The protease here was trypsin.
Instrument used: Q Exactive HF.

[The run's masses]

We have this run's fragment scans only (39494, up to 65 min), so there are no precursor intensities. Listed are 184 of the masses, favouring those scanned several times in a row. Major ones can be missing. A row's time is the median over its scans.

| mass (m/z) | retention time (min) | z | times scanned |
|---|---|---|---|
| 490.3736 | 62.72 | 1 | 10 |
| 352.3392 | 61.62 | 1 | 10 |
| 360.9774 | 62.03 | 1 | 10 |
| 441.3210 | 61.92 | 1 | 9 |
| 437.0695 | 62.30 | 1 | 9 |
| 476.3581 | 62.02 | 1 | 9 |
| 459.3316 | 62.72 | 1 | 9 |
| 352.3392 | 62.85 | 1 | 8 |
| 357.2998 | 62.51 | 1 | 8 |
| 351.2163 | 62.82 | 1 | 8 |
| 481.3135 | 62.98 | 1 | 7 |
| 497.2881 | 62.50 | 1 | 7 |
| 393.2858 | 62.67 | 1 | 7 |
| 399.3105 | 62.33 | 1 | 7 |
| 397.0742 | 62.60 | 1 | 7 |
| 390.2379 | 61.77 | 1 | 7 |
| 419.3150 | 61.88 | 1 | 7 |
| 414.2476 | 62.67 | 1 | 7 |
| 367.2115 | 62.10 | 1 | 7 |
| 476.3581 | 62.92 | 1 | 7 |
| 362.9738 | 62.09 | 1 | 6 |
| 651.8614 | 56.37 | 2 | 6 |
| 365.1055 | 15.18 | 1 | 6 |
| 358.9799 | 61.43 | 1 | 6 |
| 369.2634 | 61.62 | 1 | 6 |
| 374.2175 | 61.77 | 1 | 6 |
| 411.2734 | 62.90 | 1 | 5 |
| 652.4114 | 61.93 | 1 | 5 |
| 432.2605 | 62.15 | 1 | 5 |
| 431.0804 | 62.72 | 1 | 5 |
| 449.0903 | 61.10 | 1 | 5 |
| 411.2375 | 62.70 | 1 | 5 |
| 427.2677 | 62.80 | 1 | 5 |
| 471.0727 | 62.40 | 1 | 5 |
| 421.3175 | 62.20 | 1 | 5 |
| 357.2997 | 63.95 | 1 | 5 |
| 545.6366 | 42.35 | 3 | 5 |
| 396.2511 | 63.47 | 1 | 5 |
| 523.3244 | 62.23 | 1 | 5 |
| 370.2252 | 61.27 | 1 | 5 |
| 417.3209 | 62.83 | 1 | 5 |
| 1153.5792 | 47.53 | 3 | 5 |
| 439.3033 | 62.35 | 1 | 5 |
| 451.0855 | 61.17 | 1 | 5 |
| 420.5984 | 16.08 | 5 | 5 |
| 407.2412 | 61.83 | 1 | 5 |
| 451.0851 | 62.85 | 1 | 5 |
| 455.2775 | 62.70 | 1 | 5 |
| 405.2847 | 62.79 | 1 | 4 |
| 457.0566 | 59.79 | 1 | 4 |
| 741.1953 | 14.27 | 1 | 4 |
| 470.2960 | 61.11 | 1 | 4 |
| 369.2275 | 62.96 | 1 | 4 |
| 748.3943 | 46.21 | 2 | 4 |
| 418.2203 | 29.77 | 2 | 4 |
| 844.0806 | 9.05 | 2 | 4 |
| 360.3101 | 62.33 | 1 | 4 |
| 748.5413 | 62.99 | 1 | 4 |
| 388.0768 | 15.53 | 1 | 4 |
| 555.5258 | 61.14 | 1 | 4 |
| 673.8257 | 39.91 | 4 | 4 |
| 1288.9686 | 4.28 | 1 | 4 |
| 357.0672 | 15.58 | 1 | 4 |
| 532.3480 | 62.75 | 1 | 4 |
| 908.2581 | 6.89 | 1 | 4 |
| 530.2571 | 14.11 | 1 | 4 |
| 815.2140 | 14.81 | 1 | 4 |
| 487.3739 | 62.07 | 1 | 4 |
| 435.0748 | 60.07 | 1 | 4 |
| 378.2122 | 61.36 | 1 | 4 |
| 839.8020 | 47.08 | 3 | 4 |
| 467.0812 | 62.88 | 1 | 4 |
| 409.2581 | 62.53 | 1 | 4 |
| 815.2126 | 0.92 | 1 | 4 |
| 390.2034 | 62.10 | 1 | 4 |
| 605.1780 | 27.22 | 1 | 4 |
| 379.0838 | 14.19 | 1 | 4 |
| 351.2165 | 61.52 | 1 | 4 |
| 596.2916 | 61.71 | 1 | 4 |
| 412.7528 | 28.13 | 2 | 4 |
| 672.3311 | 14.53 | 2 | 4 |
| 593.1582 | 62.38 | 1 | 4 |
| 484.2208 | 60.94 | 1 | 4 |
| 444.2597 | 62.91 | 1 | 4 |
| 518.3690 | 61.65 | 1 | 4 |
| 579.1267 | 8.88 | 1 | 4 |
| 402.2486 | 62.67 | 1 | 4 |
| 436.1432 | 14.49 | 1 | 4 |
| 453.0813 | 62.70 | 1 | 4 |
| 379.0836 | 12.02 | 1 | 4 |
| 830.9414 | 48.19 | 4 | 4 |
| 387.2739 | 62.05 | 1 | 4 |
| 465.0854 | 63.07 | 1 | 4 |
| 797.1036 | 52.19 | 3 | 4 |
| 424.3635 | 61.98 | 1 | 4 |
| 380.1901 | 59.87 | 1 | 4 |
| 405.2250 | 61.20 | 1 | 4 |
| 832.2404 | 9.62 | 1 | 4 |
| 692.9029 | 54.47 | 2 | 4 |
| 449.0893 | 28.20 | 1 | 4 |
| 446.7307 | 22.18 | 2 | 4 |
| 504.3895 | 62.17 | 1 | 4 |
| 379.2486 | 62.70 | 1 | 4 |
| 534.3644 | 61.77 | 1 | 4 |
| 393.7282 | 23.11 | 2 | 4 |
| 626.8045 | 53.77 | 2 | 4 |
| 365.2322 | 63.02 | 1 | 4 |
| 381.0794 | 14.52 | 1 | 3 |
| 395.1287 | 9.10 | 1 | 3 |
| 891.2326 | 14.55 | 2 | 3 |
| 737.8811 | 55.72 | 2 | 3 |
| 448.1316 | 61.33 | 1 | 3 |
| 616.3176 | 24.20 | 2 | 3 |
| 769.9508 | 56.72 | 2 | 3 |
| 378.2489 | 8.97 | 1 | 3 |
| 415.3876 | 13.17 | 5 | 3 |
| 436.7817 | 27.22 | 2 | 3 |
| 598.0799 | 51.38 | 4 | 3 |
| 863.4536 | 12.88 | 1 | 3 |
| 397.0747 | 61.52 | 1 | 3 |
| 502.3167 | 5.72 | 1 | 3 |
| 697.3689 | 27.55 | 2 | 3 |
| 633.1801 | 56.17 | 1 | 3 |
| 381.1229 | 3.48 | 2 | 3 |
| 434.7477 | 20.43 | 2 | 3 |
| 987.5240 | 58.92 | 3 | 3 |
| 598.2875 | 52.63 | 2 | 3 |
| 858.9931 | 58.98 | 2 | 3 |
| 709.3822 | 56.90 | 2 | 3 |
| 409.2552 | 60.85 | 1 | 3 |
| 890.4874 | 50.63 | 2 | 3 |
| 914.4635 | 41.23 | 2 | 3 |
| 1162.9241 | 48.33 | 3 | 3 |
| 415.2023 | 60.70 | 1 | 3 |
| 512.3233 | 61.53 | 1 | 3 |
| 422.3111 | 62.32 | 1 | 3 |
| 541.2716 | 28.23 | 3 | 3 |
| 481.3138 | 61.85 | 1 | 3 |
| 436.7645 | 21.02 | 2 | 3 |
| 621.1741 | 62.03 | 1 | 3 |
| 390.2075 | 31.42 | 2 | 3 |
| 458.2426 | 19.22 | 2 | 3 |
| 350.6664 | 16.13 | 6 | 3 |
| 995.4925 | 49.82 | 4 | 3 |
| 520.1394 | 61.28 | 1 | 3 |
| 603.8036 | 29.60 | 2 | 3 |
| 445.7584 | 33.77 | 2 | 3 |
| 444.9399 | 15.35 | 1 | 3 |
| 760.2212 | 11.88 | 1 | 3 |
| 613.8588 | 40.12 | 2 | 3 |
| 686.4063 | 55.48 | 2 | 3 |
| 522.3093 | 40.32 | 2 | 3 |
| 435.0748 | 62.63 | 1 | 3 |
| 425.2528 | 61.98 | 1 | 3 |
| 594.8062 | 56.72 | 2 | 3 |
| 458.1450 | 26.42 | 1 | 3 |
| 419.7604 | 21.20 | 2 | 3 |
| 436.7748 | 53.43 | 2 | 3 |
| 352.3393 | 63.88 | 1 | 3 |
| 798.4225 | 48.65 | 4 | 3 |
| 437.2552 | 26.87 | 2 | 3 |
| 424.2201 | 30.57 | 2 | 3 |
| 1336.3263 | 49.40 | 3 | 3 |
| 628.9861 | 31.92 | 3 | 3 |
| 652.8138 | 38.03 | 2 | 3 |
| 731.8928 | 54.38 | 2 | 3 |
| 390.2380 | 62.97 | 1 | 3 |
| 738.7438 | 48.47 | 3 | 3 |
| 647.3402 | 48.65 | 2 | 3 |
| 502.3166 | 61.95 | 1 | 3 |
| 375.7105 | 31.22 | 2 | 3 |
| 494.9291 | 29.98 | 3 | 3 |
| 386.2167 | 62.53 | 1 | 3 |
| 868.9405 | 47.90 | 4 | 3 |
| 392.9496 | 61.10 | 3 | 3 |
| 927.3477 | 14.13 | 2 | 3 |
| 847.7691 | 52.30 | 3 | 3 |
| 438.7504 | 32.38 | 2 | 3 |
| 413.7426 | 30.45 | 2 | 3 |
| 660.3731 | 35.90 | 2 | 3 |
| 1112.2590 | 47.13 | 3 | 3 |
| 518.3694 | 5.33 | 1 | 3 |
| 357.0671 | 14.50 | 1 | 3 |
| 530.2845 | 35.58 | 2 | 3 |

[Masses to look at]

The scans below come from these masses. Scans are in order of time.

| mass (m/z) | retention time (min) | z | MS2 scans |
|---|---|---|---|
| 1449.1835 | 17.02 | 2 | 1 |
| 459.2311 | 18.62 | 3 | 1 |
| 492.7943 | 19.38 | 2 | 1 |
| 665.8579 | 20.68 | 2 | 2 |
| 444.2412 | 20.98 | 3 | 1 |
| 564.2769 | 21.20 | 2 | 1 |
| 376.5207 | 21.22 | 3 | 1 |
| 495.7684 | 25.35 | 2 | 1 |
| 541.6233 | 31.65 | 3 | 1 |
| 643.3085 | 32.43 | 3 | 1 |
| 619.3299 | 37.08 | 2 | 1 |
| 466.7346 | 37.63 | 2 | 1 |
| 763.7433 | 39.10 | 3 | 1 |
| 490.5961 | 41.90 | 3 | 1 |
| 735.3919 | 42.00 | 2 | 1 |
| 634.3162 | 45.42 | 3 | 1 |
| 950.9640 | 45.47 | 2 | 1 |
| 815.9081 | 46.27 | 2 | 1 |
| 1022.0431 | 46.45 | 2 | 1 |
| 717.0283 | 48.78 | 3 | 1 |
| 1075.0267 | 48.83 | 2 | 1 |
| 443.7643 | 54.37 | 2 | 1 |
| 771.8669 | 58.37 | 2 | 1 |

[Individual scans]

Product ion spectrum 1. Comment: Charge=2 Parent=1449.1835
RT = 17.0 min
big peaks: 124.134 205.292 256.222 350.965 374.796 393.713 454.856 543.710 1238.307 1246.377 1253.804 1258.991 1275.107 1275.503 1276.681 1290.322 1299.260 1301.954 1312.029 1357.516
Candidate peptides: no reliable match

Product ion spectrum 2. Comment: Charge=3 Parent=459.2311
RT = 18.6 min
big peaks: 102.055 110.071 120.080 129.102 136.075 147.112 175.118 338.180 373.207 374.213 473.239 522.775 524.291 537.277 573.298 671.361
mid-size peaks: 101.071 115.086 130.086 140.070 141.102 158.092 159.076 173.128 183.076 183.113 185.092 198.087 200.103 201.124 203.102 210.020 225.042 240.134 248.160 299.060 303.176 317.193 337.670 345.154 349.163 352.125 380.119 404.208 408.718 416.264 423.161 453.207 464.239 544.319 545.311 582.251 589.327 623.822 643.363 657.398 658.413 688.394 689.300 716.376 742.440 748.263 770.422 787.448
Candidate peptides: {"ETTVERDEVAAR": "very strong, 99%"}
Fragment assignments: 102.055: a1, 158.092: y1-NH3, 175.118: y1, 203.102: a2, 317.193: y3, 408.718: y7^2, 416.264: y4, 464.239: y8-H2O^2, 473.239: y8^2, 522.775: y9^2, 545.311: y5, 573.298: y10^2, 623.822: y11^2

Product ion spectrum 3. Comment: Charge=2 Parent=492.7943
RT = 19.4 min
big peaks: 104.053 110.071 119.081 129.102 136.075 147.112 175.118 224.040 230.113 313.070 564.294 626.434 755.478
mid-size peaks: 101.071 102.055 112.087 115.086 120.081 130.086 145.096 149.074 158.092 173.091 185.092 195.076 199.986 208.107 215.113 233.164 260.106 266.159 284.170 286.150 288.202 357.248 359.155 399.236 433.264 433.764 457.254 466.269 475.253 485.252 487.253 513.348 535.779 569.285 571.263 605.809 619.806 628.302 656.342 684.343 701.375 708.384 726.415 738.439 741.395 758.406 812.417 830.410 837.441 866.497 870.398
Candidate peptides: {"TQEIRPLK": "very strong, 99%"}
Fragment assignments: 101.071: Imm-Q, 102.055: Imm-E, 112.087: Imm-R-NH3, 129.102: y1-H2O, 130.086: y1-NH3, 147.112: y1, 230.113: b2, 357.248: y3, 359.155: b3, 399.236: int(EIR), 433.264: y7-H2O^2, 513.348: y4, 626.434: y5, 755.478: y6
Probable co-eluting peptide: REPGMLQR, charge 2, m/z 493.76; its peaks: 175.118: y1, 286.150: b2, 571.263: b5, 684.343: b6, 701.375: y6, 830.410: y7

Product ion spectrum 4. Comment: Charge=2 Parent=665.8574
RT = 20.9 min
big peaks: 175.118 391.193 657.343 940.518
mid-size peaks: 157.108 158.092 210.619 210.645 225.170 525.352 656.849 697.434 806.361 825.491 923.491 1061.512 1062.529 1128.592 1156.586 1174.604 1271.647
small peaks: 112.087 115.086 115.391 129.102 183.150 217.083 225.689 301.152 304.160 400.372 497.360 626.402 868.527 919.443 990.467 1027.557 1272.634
Candidate peptides: {"RLAAITAQDSER": "very strong, 99%"}
Fragment assignments: 112.087: Imm-R-NH3, 157.108: y1-H2O, 158.092: y1-NH3, 175.118: y1, 217.083: int(SE), 301.152: int(TAQ), 304.160: y2, 391.193: y3, 525.352: b5, 626.402: b6, 656.849: precursor-H2O^2, 657.343: precursor-NH3^2, 697.434: b7, 806.361: y7, 825.491: b8, 919.443: y8, 923.491: b9-NH3, 940.518: b9, 990.467: y9, 1027.557: b10, 1061.512: y10, 1128.592: a11, 1156.586: b11, 1174.604: y11

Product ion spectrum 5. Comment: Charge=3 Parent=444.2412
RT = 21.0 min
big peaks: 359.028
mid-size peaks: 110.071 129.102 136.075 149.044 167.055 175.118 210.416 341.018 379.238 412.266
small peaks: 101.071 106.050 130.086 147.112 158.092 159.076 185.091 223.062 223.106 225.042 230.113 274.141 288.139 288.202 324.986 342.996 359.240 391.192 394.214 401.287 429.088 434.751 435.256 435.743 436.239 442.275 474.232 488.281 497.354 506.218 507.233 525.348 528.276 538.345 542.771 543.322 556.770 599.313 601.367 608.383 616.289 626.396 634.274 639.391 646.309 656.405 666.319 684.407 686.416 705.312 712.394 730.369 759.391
Same neutral mass as scan 4, at another charge and at about the same time. The peaks in common include that scan's b5, b6, y1 and y3.
Candidate peptides: {"RLAAITAQDSER": "very strong, 99%"}
Fragment assignments: 101.071: Imm-Q, 158.092: y1-NH3, 175.118: y1, 391.192: y3, 412.266: b4, 497.354: a5, 506.218: y4, 525.348: b5, 608.383: b6-H2O, 626.396: b6, 634.274: y5, 705.312: y6

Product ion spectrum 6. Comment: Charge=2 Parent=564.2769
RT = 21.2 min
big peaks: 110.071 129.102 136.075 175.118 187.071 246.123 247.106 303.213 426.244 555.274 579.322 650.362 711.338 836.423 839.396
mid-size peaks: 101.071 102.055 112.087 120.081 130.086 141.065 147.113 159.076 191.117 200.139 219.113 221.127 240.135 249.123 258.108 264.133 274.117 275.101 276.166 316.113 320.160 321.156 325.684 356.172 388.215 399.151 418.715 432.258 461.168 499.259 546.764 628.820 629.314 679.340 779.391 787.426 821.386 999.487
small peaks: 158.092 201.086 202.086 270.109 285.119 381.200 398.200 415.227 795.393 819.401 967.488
Candidate peptides: {"QYGEAFEKR": "very strong, 99%"}
Fragment assignments: 101.071: a1, 102.055: Imm-E, 112.087: Imm-R-NH3, 120.081: Imm-F, 136.075: Imm-Y, 158.092: y1-NH3, 159.076: int(GE-CO), 175.118: y1, 187.071: int(GE), 191.117: int(AF-CO), 201.086: int(EA), 219.113: int(AF), 258.108: int(GEA), 264.133: a2, 274.117: b2-H2O, 275.101: b2-NH3, 303.213: y2, 321.156: a3, 325.684: y5^2, 381.200: y6-H2O^2, 415.227: y3-NH3, 418.715: y7^2, 432.258: y3, 461.168: b4-NH3, 555.274: precursor-H2O^2, 579.322: y4, 650.362: y5, 819.401: y7-NH3, 836.423: y7, 999.487: y8

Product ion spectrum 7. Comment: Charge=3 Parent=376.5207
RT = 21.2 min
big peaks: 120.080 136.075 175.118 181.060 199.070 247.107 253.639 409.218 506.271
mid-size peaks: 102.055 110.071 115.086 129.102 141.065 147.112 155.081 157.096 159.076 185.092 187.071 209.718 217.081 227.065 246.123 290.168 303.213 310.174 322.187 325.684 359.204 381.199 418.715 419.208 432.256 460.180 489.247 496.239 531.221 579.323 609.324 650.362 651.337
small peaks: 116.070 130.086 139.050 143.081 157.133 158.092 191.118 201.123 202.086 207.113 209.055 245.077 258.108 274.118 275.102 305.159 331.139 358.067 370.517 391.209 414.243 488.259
The same neutral mass as scan 6, at another charge and at about the same time. Recurring here: that scan's y1, y2, y3, y4, y5, y5^2 and y7^2.
Candidate peptides: {"QYGEAFEKR": "very strong, 99%"}
Fragment assignments: 102.055: Imm-E, 120.080: Imm-F, 136.075: Imm-Y, 158.092: y1-NH3, 175.118: y1, 258.108: int(GEA), 274.118: b2-H2O, 275.102: b2-NH3, 290.168: y4^2, 303.213: y2, 325.684: y5^2, 331.139: b3-H2O, 370.517: precursor-H2O^3, 381.199: y6-H2O^2, 414.243: y3-H2O, 418.715: y7^2, 432.256: y3, 460.180: b4-H2O, 531.221: b5-H2O, 579.323: y4, 650.362: y5

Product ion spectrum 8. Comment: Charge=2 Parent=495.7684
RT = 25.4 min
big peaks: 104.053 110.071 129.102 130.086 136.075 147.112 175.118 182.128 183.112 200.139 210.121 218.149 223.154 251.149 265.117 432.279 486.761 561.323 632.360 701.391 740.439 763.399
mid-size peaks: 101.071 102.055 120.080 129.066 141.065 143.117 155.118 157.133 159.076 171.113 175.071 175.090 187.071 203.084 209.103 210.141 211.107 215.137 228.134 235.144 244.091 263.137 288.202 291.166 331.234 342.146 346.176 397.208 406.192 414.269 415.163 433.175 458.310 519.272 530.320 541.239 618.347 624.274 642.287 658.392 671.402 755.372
Candidate peptides: {"QVMAETLAK": "very strong, 99%"}
Fragment assignments: 101.071: a1, 102.055: Imm-E, 104.053: Imm-M, 129.102: y1-H2O, 130.086: y1-NH3, 147.112: y1, 175.090: int(MA-CO), 200.139: a2, 203.084: int(MA), 210.121: b2-H2O, 211.107: b2-NH3, 215.137: int(TL), 218.149: y2, 228.134: b2, 331.234: y3, 342.146: b3-NH3, 414.269: y4-H2O, 432.279: y4, 433.175: int(MAET), 486.761: precursor-H2O^2, 541.239: b5-H2O, 561.323: y5, 632.360: y6, 642.287: b6-H2O, 755.372: b7-H2O, 763.399: y7

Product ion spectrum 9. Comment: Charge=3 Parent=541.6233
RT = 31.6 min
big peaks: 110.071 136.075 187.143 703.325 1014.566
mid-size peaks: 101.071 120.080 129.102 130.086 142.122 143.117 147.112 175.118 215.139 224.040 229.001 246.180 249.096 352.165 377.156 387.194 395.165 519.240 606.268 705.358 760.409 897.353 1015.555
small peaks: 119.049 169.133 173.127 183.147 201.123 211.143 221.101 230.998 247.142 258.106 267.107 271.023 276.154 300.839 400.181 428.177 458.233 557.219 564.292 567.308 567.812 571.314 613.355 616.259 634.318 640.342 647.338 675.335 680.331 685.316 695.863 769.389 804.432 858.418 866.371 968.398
Candidate peptides: {"TIEQHPLVAMQEVK": "very strong, 99%"}
Fragment assignments: 101.071: Imm-Q, 110.071: Imm-H, 129.102: y1-H2O, 130.086: y1-NH3, 147.112: y1, 187.143: a2, 215.139: b2, 246.180: y2, 377.156: int(EQH-H2O), 395.165: int(EQH), 567.308: y10-H2O^2, 567.812: y10-H2O^2 M+1, 634.318: y5, 640.342: y11^2, 680.331: b12-H2O^2, 695.863: y12-H2O^2, 705.358: y6, 804.432: y7, 1014.566: y9

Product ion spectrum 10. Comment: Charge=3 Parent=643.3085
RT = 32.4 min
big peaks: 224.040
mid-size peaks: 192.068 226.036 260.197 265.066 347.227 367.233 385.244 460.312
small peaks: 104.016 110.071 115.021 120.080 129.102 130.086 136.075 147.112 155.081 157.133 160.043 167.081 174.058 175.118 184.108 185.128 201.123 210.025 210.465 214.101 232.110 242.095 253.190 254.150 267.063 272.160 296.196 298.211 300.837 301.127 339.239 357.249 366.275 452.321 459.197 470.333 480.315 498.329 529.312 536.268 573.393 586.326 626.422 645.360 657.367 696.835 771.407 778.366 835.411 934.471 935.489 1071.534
Candidate peptides: {"QMLYTGYHYNAGPSAVR": "strong, 90%"}
Fragment assignments: 110.071: Imm-H, 136.075: Imm-Y, 175.118: y1, 232.110: a2, 242.095: b2-H2O, 529.312: y5, 536.268: y10^2, 586.326: y6, 657.367: y7, 696.835: y13^2, 771.407: y8, 778.366: y14^2, 934.471: y9, 1071.534: y10

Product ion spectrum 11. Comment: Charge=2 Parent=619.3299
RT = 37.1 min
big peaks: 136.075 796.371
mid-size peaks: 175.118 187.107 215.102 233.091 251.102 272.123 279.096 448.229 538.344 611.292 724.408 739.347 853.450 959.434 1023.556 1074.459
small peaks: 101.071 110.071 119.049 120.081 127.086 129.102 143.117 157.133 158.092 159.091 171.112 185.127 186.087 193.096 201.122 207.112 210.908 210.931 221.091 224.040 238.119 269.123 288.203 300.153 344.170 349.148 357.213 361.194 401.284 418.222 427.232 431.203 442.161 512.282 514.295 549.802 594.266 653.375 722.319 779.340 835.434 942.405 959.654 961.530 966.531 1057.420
Candidate peptides: {"DVGLEADHLLR": "very strong, 99%"}
Fragment assignments: 110.071: Imm-H, 158.092: y1-NH3, 175.118: y1, 187.107: a2, 215.102: b2, 272.123: b3, 288.203: y2, 300.153: int(GLE), 401.284: y3, 418.222: y7-H2O^2, 427.232: y7^2, 512.282: y9^2, 538.344: y4, 653.375: y5, 724.408: y6, 835.434: y7-H2O, 853.450: y7, 966.531: y8, 1023.556: y9
Probable co-eluting peptide: YDYGQYSWR, charge 2, m/z 619.27; its peaks: 279.096: b2, 442.161: b3, 448.229: y3, 611.292: y4, 739.347: y5, 796.371: y6, 959.434: y7, 1074.459: y8

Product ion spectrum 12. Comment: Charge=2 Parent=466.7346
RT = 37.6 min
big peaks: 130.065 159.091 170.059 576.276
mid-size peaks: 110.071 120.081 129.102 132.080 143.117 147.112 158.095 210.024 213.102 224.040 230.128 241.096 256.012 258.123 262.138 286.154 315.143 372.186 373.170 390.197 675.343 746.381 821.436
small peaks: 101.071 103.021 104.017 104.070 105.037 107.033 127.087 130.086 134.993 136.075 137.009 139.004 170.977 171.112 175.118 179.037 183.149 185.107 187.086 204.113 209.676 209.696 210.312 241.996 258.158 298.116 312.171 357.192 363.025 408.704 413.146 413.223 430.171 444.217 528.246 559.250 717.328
Candidate peptides: {"WAVWQDK": "very strong, 99%"}
Fragment assignments: 101.071: Imm-Q, 129.102: y1-H2O, 130.086: y1-NH3, 143.117: int(AV-CO), 147.112: y1, 159.091: Imm-W, 171.112: int(AV), 230.128: a2, 258.123: b2, 258.158: int(VW-CO), 262.138: y2, 286.154: int(VW), 315.143: int(WQ), 357.192: b3, 372.186: y3-H2O, 373.170: y3-NH3, 390.197: y3, 430.171: int(WQD), 559.250: y4-NH3, 576.276: y4, 675.343: y5, 746.381: y6

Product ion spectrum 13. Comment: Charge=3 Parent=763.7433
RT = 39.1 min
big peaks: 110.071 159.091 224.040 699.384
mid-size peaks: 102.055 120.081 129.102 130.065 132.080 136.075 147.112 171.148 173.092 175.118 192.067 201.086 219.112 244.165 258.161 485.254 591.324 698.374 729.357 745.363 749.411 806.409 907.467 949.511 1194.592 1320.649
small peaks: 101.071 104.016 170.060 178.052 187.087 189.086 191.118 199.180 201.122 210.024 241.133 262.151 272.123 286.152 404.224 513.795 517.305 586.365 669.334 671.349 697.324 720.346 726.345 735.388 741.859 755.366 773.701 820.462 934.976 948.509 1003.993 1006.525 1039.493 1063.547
Candidate peptides: {"LGLHAVQLHGAEDQAYINALR": "strong, 90%"}
Fragment assignments: 101.071: Imm-Q, 102.055: Imm-E, 110.071: Imm-H, 136.075: Imm-Y, 175.118: y1, 513.795: b10^2, 586.365: y5, 671.349: b13^2, 720.346: y13-H2O^2, 729.357: y13^2, 820.462: y7, 934.976: y17^2, 1063.547: y9, 1320.649: y12

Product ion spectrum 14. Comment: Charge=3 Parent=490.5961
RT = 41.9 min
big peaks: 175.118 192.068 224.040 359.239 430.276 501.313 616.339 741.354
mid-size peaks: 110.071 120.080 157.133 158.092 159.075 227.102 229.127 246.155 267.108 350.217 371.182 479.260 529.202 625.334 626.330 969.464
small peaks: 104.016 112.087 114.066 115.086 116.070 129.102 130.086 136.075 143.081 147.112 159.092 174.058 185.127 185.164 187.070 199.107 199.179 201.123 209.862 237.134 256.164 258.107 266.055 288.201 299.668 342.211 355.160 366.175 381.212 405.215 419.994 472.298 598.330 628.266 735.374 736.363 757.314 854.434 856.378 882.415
Candidate peptides: {"LVHEFDLDAALAR": "very strong, 99%"}
Fragment assignments: 110.071: Imm-H, 112.087: Imm-R-NH3, 115.086: int(AA-CO), 120.080: Imm-F, 143.081: int(AA), 157.133: int(AL-CO), 158.092: y1-NH3, 159.075: int(DA-CO), 175.118: y1, 185.127: int(AL), 185.164: a2, 187.070: int(DA), 229.127: y2-NH3, 237.134: int(VH), 246.155: y2, 256.164: int(AAL), 258.107: int(DAA), 267.108: int(HE), 299.668: y6-H2O^2, 342.211: y3-NH3, 350.217: b3, 359.239: y3, 366.175: int(VHE), 371.182: b6^2, 430.276: y4, 479.260: b4, 501.313: y5, 529.202: int(HEFD), 598.330: y6-H2O, 616.339: y6, 626.330: b5, 741.354: b6, 854.434: b7, 969.464: b8

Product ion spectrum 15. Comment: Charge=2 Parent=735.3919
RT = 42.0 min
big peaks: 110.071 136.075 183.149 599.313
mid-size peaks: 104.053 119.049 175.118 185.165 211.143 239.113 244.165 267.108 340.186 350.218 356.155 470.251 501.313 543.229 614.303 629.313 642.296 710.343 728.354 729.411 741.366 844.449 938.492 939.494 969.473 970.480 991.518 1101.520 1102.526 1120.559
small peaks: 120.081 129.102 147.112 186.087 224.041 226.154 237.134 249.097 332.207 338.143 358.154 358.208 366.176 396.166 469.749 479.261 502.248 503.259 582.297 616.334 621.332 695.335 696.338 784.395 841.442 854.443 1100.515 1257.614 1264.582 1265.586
Same neutral mass as scan 14, at another charge and at about the same time. Recurring here: scan 14's b3, b4, b7, b8, y1, y5 and y6.
Candidate peptides: {"LVHEFDLDAALAR": "very strong, 99%"}
Fragment assignments: 110.071: Imm-H, 120.081: Imm-F, 175.118: y1, 185.165: a2, 332.207: b3-H2O, 350.218: b3, 366.176: int(VHE), 479.261: b4, 501.313: y5, 599.313: y6-NH3, 616.334: y6, 629.313: y11^2, 844.449: y8, 854.443: b7, 969.473: b8, 991.518: y9, 1120.559: y10, 1257.614: y11
Probable co-eluting peptide: GQYGHVVIDMYPLEPGSNPK, charge 3, m/z 734.36; its peaks: 147.112: y1, 186.087: b2, 244.165: y2, 358.208: y3, 543.229: b5, 642.296: b6, 728.354: y7, 741.366: b7, 841.442: y8, 938.492: y9, 1100.515: b10

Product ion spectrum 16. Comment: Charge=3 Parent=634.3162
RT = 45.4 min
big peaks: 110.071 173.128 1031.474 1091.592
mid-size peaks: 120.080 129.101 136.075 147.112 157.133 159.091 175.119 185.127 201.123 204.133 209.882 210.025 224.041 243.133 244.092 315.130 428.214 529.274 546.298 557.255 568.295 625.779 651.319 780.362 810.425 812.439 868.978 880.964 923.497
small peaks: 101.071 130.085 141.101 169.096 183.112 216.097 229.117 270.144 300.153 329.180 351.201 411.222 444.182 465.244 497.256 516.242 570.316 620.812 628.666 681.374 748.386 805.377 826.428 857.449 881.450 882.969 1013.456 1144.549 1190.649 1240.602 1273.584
Candidate peptides: {"SIDGAALEIPEEFTHSGK": "strong, 90%"}
Fragment assignments: 110.071: Imm-H, 120.080: Imm-F, 129.101: y1-H2O, 130.085: y1-NH3, 147.112: y1, 173.128: a2, 183.112: b2-H2O, 201.123: b2, 204.133: y2, 244.092: int(DGA), 315.130: int(DGAA), 516.242: y9^2, 529.274: y5, 805.377: y7, 1013.456: y9-H2O, 1031.474: y9, 1144.549: y10, 1273.584: y11
Probable co-eluting peptide: QSSWEWNFGK, charge 2, m/z 634.79; its peaks: 216.097: b2, 351.201: y3, 465.244: y4, 651.319: y5, 780.362: y6

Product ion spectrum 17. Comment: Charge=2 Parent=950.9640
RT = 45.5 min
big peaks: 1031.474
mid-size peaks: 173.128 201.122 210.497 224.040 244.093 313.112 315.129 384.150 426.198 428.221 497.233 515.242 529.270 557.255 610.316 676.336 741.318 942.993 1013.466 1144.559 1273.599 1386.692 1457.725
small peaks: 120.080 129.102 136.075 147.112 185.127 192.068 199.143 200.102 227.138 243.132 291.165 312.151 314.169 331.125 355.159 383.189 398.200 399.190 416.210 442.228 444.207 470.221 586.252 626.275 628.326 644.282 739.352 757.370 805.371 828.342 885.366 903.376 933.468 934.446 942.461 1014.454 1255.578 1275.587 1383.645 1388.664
The same neutral mass as scan 16, in a different charge state and at about the same time. The peaks in common include scan 16's b2, y1, y5, y7, y9, y10 and y11.
Candidate peptides: {"SIDGAALEIPEEFTHSGK": "very strong, 99%"}
Fragment assignments: 120.080: Imm-F, 129.102: y1-H2O, 147.112: y1, 173.128: a2, 185.127: int(AL), 200.102: int(GAA), 201.122: b2, 243.132: int(LE), 244.093: int(DGA), 291.165: y3, 314.169: int(ALE), 315.129: int(DGAA), 355.159: b4-H2O, 416.210: a5, 426.198: b5-H2O, 428.221: y4, 444.207: b5, 497.233: b6-H2O, 515.242: b6, 529.270: y5, 610.316: b7-H2O, 628.326: b7, 676.336: y6, 739.352: b8-H2O, 741.318: int(PEEFTH), 757.370: b8, 805.371: y7, 942.461: precursor-NH3^2, 1013.466: y9-H2O, 1014.454: y9-NH3, 1031.474: y9, 1144.559: y10, 1255.578: y11-H2O, 1273.599: y11, 1386.692: y12, 1457.725: y13

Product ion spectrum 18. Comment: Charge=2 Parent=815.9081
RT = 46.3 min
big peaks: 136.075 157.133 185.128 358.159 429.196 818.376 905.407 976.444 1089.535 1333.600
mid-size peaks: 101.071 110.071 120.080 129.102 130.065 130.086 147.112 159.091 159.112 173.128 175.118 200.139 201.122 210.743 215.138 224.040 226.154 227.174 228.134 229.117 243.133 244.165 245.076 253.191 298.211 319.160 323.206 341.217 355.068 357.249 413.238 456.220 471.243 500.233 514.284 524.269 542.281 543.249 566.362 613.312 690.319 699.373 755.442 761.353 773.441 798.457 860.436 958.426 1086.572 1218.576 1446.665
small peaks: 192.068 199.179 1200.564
Candidate peptides: {"AILDELASGAFSHGDK": "very strong, 99%"}
Fragment assignments: 110.071: Imm-H, 120.080: Imm-F, 129.102: y1-H2O, 130.086: y1-NH3, 147.112: y1, 157.133: a2, 185.128: b2, 199.179: int(IL-CO), 201.122: int(LD-CO), 215.138: int(EL-CO), 227.174: int(IL), 229.117: int(LD), 243.133: int(EL), 245.076: int(DE), 298.211: b3, 319.160: y3, 358.159: int(LDE), 413.238: b4, 429.196: int(DELA), 456.220: y4, 471.243: int(ILDE), 514.284: a5, 524.269: b5-H2O, 542.281: b5, 543.249: y5, 690.319: y6, 761.353: y7, 818.376: y8, 905.407: y9, 958.426: y10-H2O, 976.444: y10, 1089.535: y11, 1200.564: y12-H2O, 1218.576: y12, 1333.600: y13

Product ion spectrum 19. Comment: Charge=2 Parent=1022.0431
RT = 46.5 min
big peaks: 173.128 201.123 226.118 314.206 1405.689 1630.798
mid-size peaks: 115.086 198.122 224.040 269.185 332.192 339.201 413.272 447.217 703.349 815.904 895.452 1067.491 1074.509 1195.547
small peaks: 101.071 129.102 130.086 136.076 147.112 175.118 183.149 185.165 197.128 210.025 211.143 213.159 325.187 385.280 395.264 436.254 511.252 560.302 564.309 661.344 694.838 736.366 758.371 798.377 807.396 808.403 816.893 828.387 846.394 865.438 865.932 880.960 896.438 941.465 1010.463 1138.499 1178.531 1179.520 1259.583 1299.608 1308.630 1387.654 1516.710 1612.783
Candidate peptides: {"TVIVPQPLQGDSFTIDGQK": "very strong, 99%"}
Fragment assignments: 101.071: Imm-Q, 129.102: y1-H2O, 130.086: y1-NH3, 147.112: y1, 173.128: a2, 183.149: int(PL-CO), 185.165: int(VI-CO), 197.128: int(VP), 198.122: int(PQ-CO), 201.123: b2, 211.143: int(PL), 213.159: int(VI), 226.118: int(PQ), 314.206: b3, 325.187: int(VPQ), 332.192: y3, 339.201: int(QPL), 385.280: a4, 395.264: b4-H2O, 413.272: b4, 436.254: int(PQPL), 447.217: y4, 511.252: int(PLQGD), 560.302: y5, 564.309: int(PQPLQ), 661.344: y6, 694.838: y13-NH3^2, 703.349: y13^2, 758.371: y14-H2O^2, 807.396: y15-NH3^2, 815.904: y15^2, 865.438: y16^2, 865.932: y16^2 M+1, 895.452: y8, 1067.491: y10, 1178.531: y11-NH3, 1195.547: y11, 1308.630: y12, 1405.689: y13, 1516.710: y14-NH3, 1612.783: y15-H2O, 1630.798: y15

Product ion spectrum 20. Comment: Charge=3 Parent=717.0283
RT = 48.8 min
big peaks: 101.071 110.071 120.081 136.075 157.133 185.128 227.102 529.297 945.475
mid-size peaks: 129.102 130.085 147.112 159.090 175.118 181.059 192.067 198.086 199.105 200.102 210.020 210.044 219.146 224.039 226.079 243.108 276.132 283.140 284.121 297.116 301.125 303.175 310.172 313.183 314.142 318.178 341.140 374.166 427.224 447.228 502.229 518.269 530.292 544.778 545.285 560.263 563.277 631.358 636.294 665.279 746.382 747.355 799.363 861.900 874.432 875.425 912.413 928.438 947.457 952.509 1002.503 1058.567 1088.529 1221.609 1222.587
Candidate peptides: {"IAQNPEFQYIAQDIAHYK": "very strong, 99%"}
Fragment assignments: 101.071: Imm-Q, 110.071: Imm-H, 120.081: Imm-F, 129.102: y1-H2O, 130.085: y1-NH3, 136.075: Imm-Y, 147.112: y1, 157.133: a2, 185.128: b2, 199.105: int(PE-CO), 200.102: int(AQ), 227.102: int(PE), 243.108: int(QN), 276.132: int(FQ), 301.125: int(HY), 310.172: y2, 313.183: b3, 314.142: int(AQN), 341.140: int(NPE), 374.166: int(PEF), 427.224: b4, 447.228: y3, 518.269: y4, 631.358: y5, 636.294: b6-NH3, 746.382: y6, 874.432: y7, 928.438: b8, 945.475: y8, 1058.567: y9, 1221.609: y10

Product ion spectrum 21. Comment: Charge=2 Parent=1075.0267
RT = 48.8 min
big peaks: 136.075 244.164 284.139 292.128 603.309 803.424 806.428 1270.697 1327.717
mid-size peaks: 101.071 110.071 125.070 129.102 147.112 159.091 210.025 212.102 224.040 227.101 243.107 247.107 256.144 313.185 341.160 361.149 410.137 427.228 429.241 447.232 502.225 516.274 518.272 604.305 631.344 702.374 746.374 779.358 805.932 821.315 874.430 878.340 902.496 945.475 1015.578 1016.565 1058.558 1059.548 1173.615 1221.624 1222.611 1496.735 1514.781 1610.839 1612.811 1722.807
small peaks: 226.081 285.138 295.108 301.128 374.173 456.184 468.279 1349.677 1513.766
Same neutral mass as scan 20, at another charge and at about the same time. Shared peaks include that scan's y1, y3, y4, y6, y7, y8, y9 and y10.
Candidate peptides: {"IAQNPEFQYIAQDIAHYK": "strong, 90%"}
Fragment assignments: 101.071: Imm-Q, 110.071: Imm-H, 129.102: y1-H2O, 136.075: Imm-Y, 147.112: y1, 313.185: b3, 427.228: b4, 447.232: y3, 502.225: int(PEFQ), 518.272: y4, 746.374: y6, 874.430: y7, 945.475: y8, 1058.558: y9, 1221.624: y10, 1349.677: y11, 1496.735: y12

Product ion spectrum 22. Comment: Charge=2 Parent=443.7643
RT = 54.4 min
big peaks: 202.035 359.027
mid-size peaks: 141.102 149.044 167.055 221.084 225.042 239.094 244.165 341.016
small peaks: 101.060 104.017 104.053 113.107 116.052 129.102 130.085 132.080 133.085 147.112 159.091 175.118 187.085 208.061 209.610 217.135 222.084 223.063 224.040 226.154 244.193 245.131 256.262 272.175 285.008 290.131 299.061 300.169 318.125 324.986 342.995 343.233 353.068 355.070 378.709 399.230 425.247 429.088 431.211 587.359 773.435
Candidate peptides: {"LWMIVPK": "strong, 85%", "none of these": "very weak, 15%"}
Fragment assignments: 104.053: Imm-M, 129.102: y1-H2O, 130.085: y1-NH3, 147.112: y1, 159.091: Imm-W, 226.154: y2-H2O, 244.165: y2, 272.175: a2, 300.169: b2, 343.233: y3, 378.709: y6-NH3^2, 431.211: b3, 587.359: y5, 773.435: y6

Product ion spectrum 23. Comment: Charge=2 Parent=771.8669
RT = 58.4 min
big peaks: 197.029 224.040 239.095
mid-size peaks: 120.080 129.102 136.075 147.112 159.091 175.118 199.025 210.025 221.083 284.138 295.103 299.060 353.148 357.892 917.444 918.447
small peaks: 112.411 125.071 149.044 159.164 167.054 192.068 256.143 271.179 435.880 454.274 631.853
Candidate peptides: no confident match

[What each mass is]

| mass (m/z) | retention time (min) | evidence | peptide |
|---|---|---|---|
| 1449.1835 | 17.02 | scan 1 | unknown |
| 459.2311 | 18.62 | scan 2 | ETTVERDEVAAR |
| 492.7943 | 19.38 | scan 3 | TQEIRPLK |
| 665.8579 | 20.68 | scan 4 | RLAAITAQDSER |
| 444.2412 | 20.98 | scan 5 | RLAAITAQDSER |
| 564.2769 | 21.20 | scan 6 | QYGEAFEKR |
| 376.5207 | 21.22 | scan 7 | QYGEAFEKR |
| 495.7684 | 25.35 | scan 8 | QVMAETLAK |
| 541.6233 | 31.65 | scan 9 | TIEQHPLVAMQEVK |
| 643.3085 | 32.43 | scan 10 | QMLYTGYHYNAGPSAVR |
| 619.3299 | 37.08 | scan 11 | DVGLEADHLLR |
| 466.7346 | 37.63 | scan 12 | WAVWQDK |
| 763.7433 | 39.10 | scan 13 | LGLHAVQLHGAEDQAYINALR |
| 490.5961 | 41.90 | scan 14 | LVHEFDLDAALAR |
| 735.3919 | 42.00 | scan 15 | LVHEFDLDAALAR |
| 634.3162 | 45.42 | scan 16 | SIDGAALEIPEEFTHSGK |
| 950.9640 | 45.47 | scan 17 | SIDGAALEIPEEFTHSGK |
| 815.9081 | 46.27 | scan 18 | AILDELASGAFSHGDK |
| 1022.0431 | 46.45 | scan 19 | TVIVPQPLQGDSFTIDGQK |
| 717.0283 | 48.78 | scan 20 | IAQNPEFQYIAQDIAHYK |
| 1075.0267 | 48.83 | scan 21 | IAQNPEFQYIAQDIAHYK |
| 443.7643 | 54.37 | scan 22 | LWMIVPK |
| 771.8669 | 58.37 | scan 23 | unknown |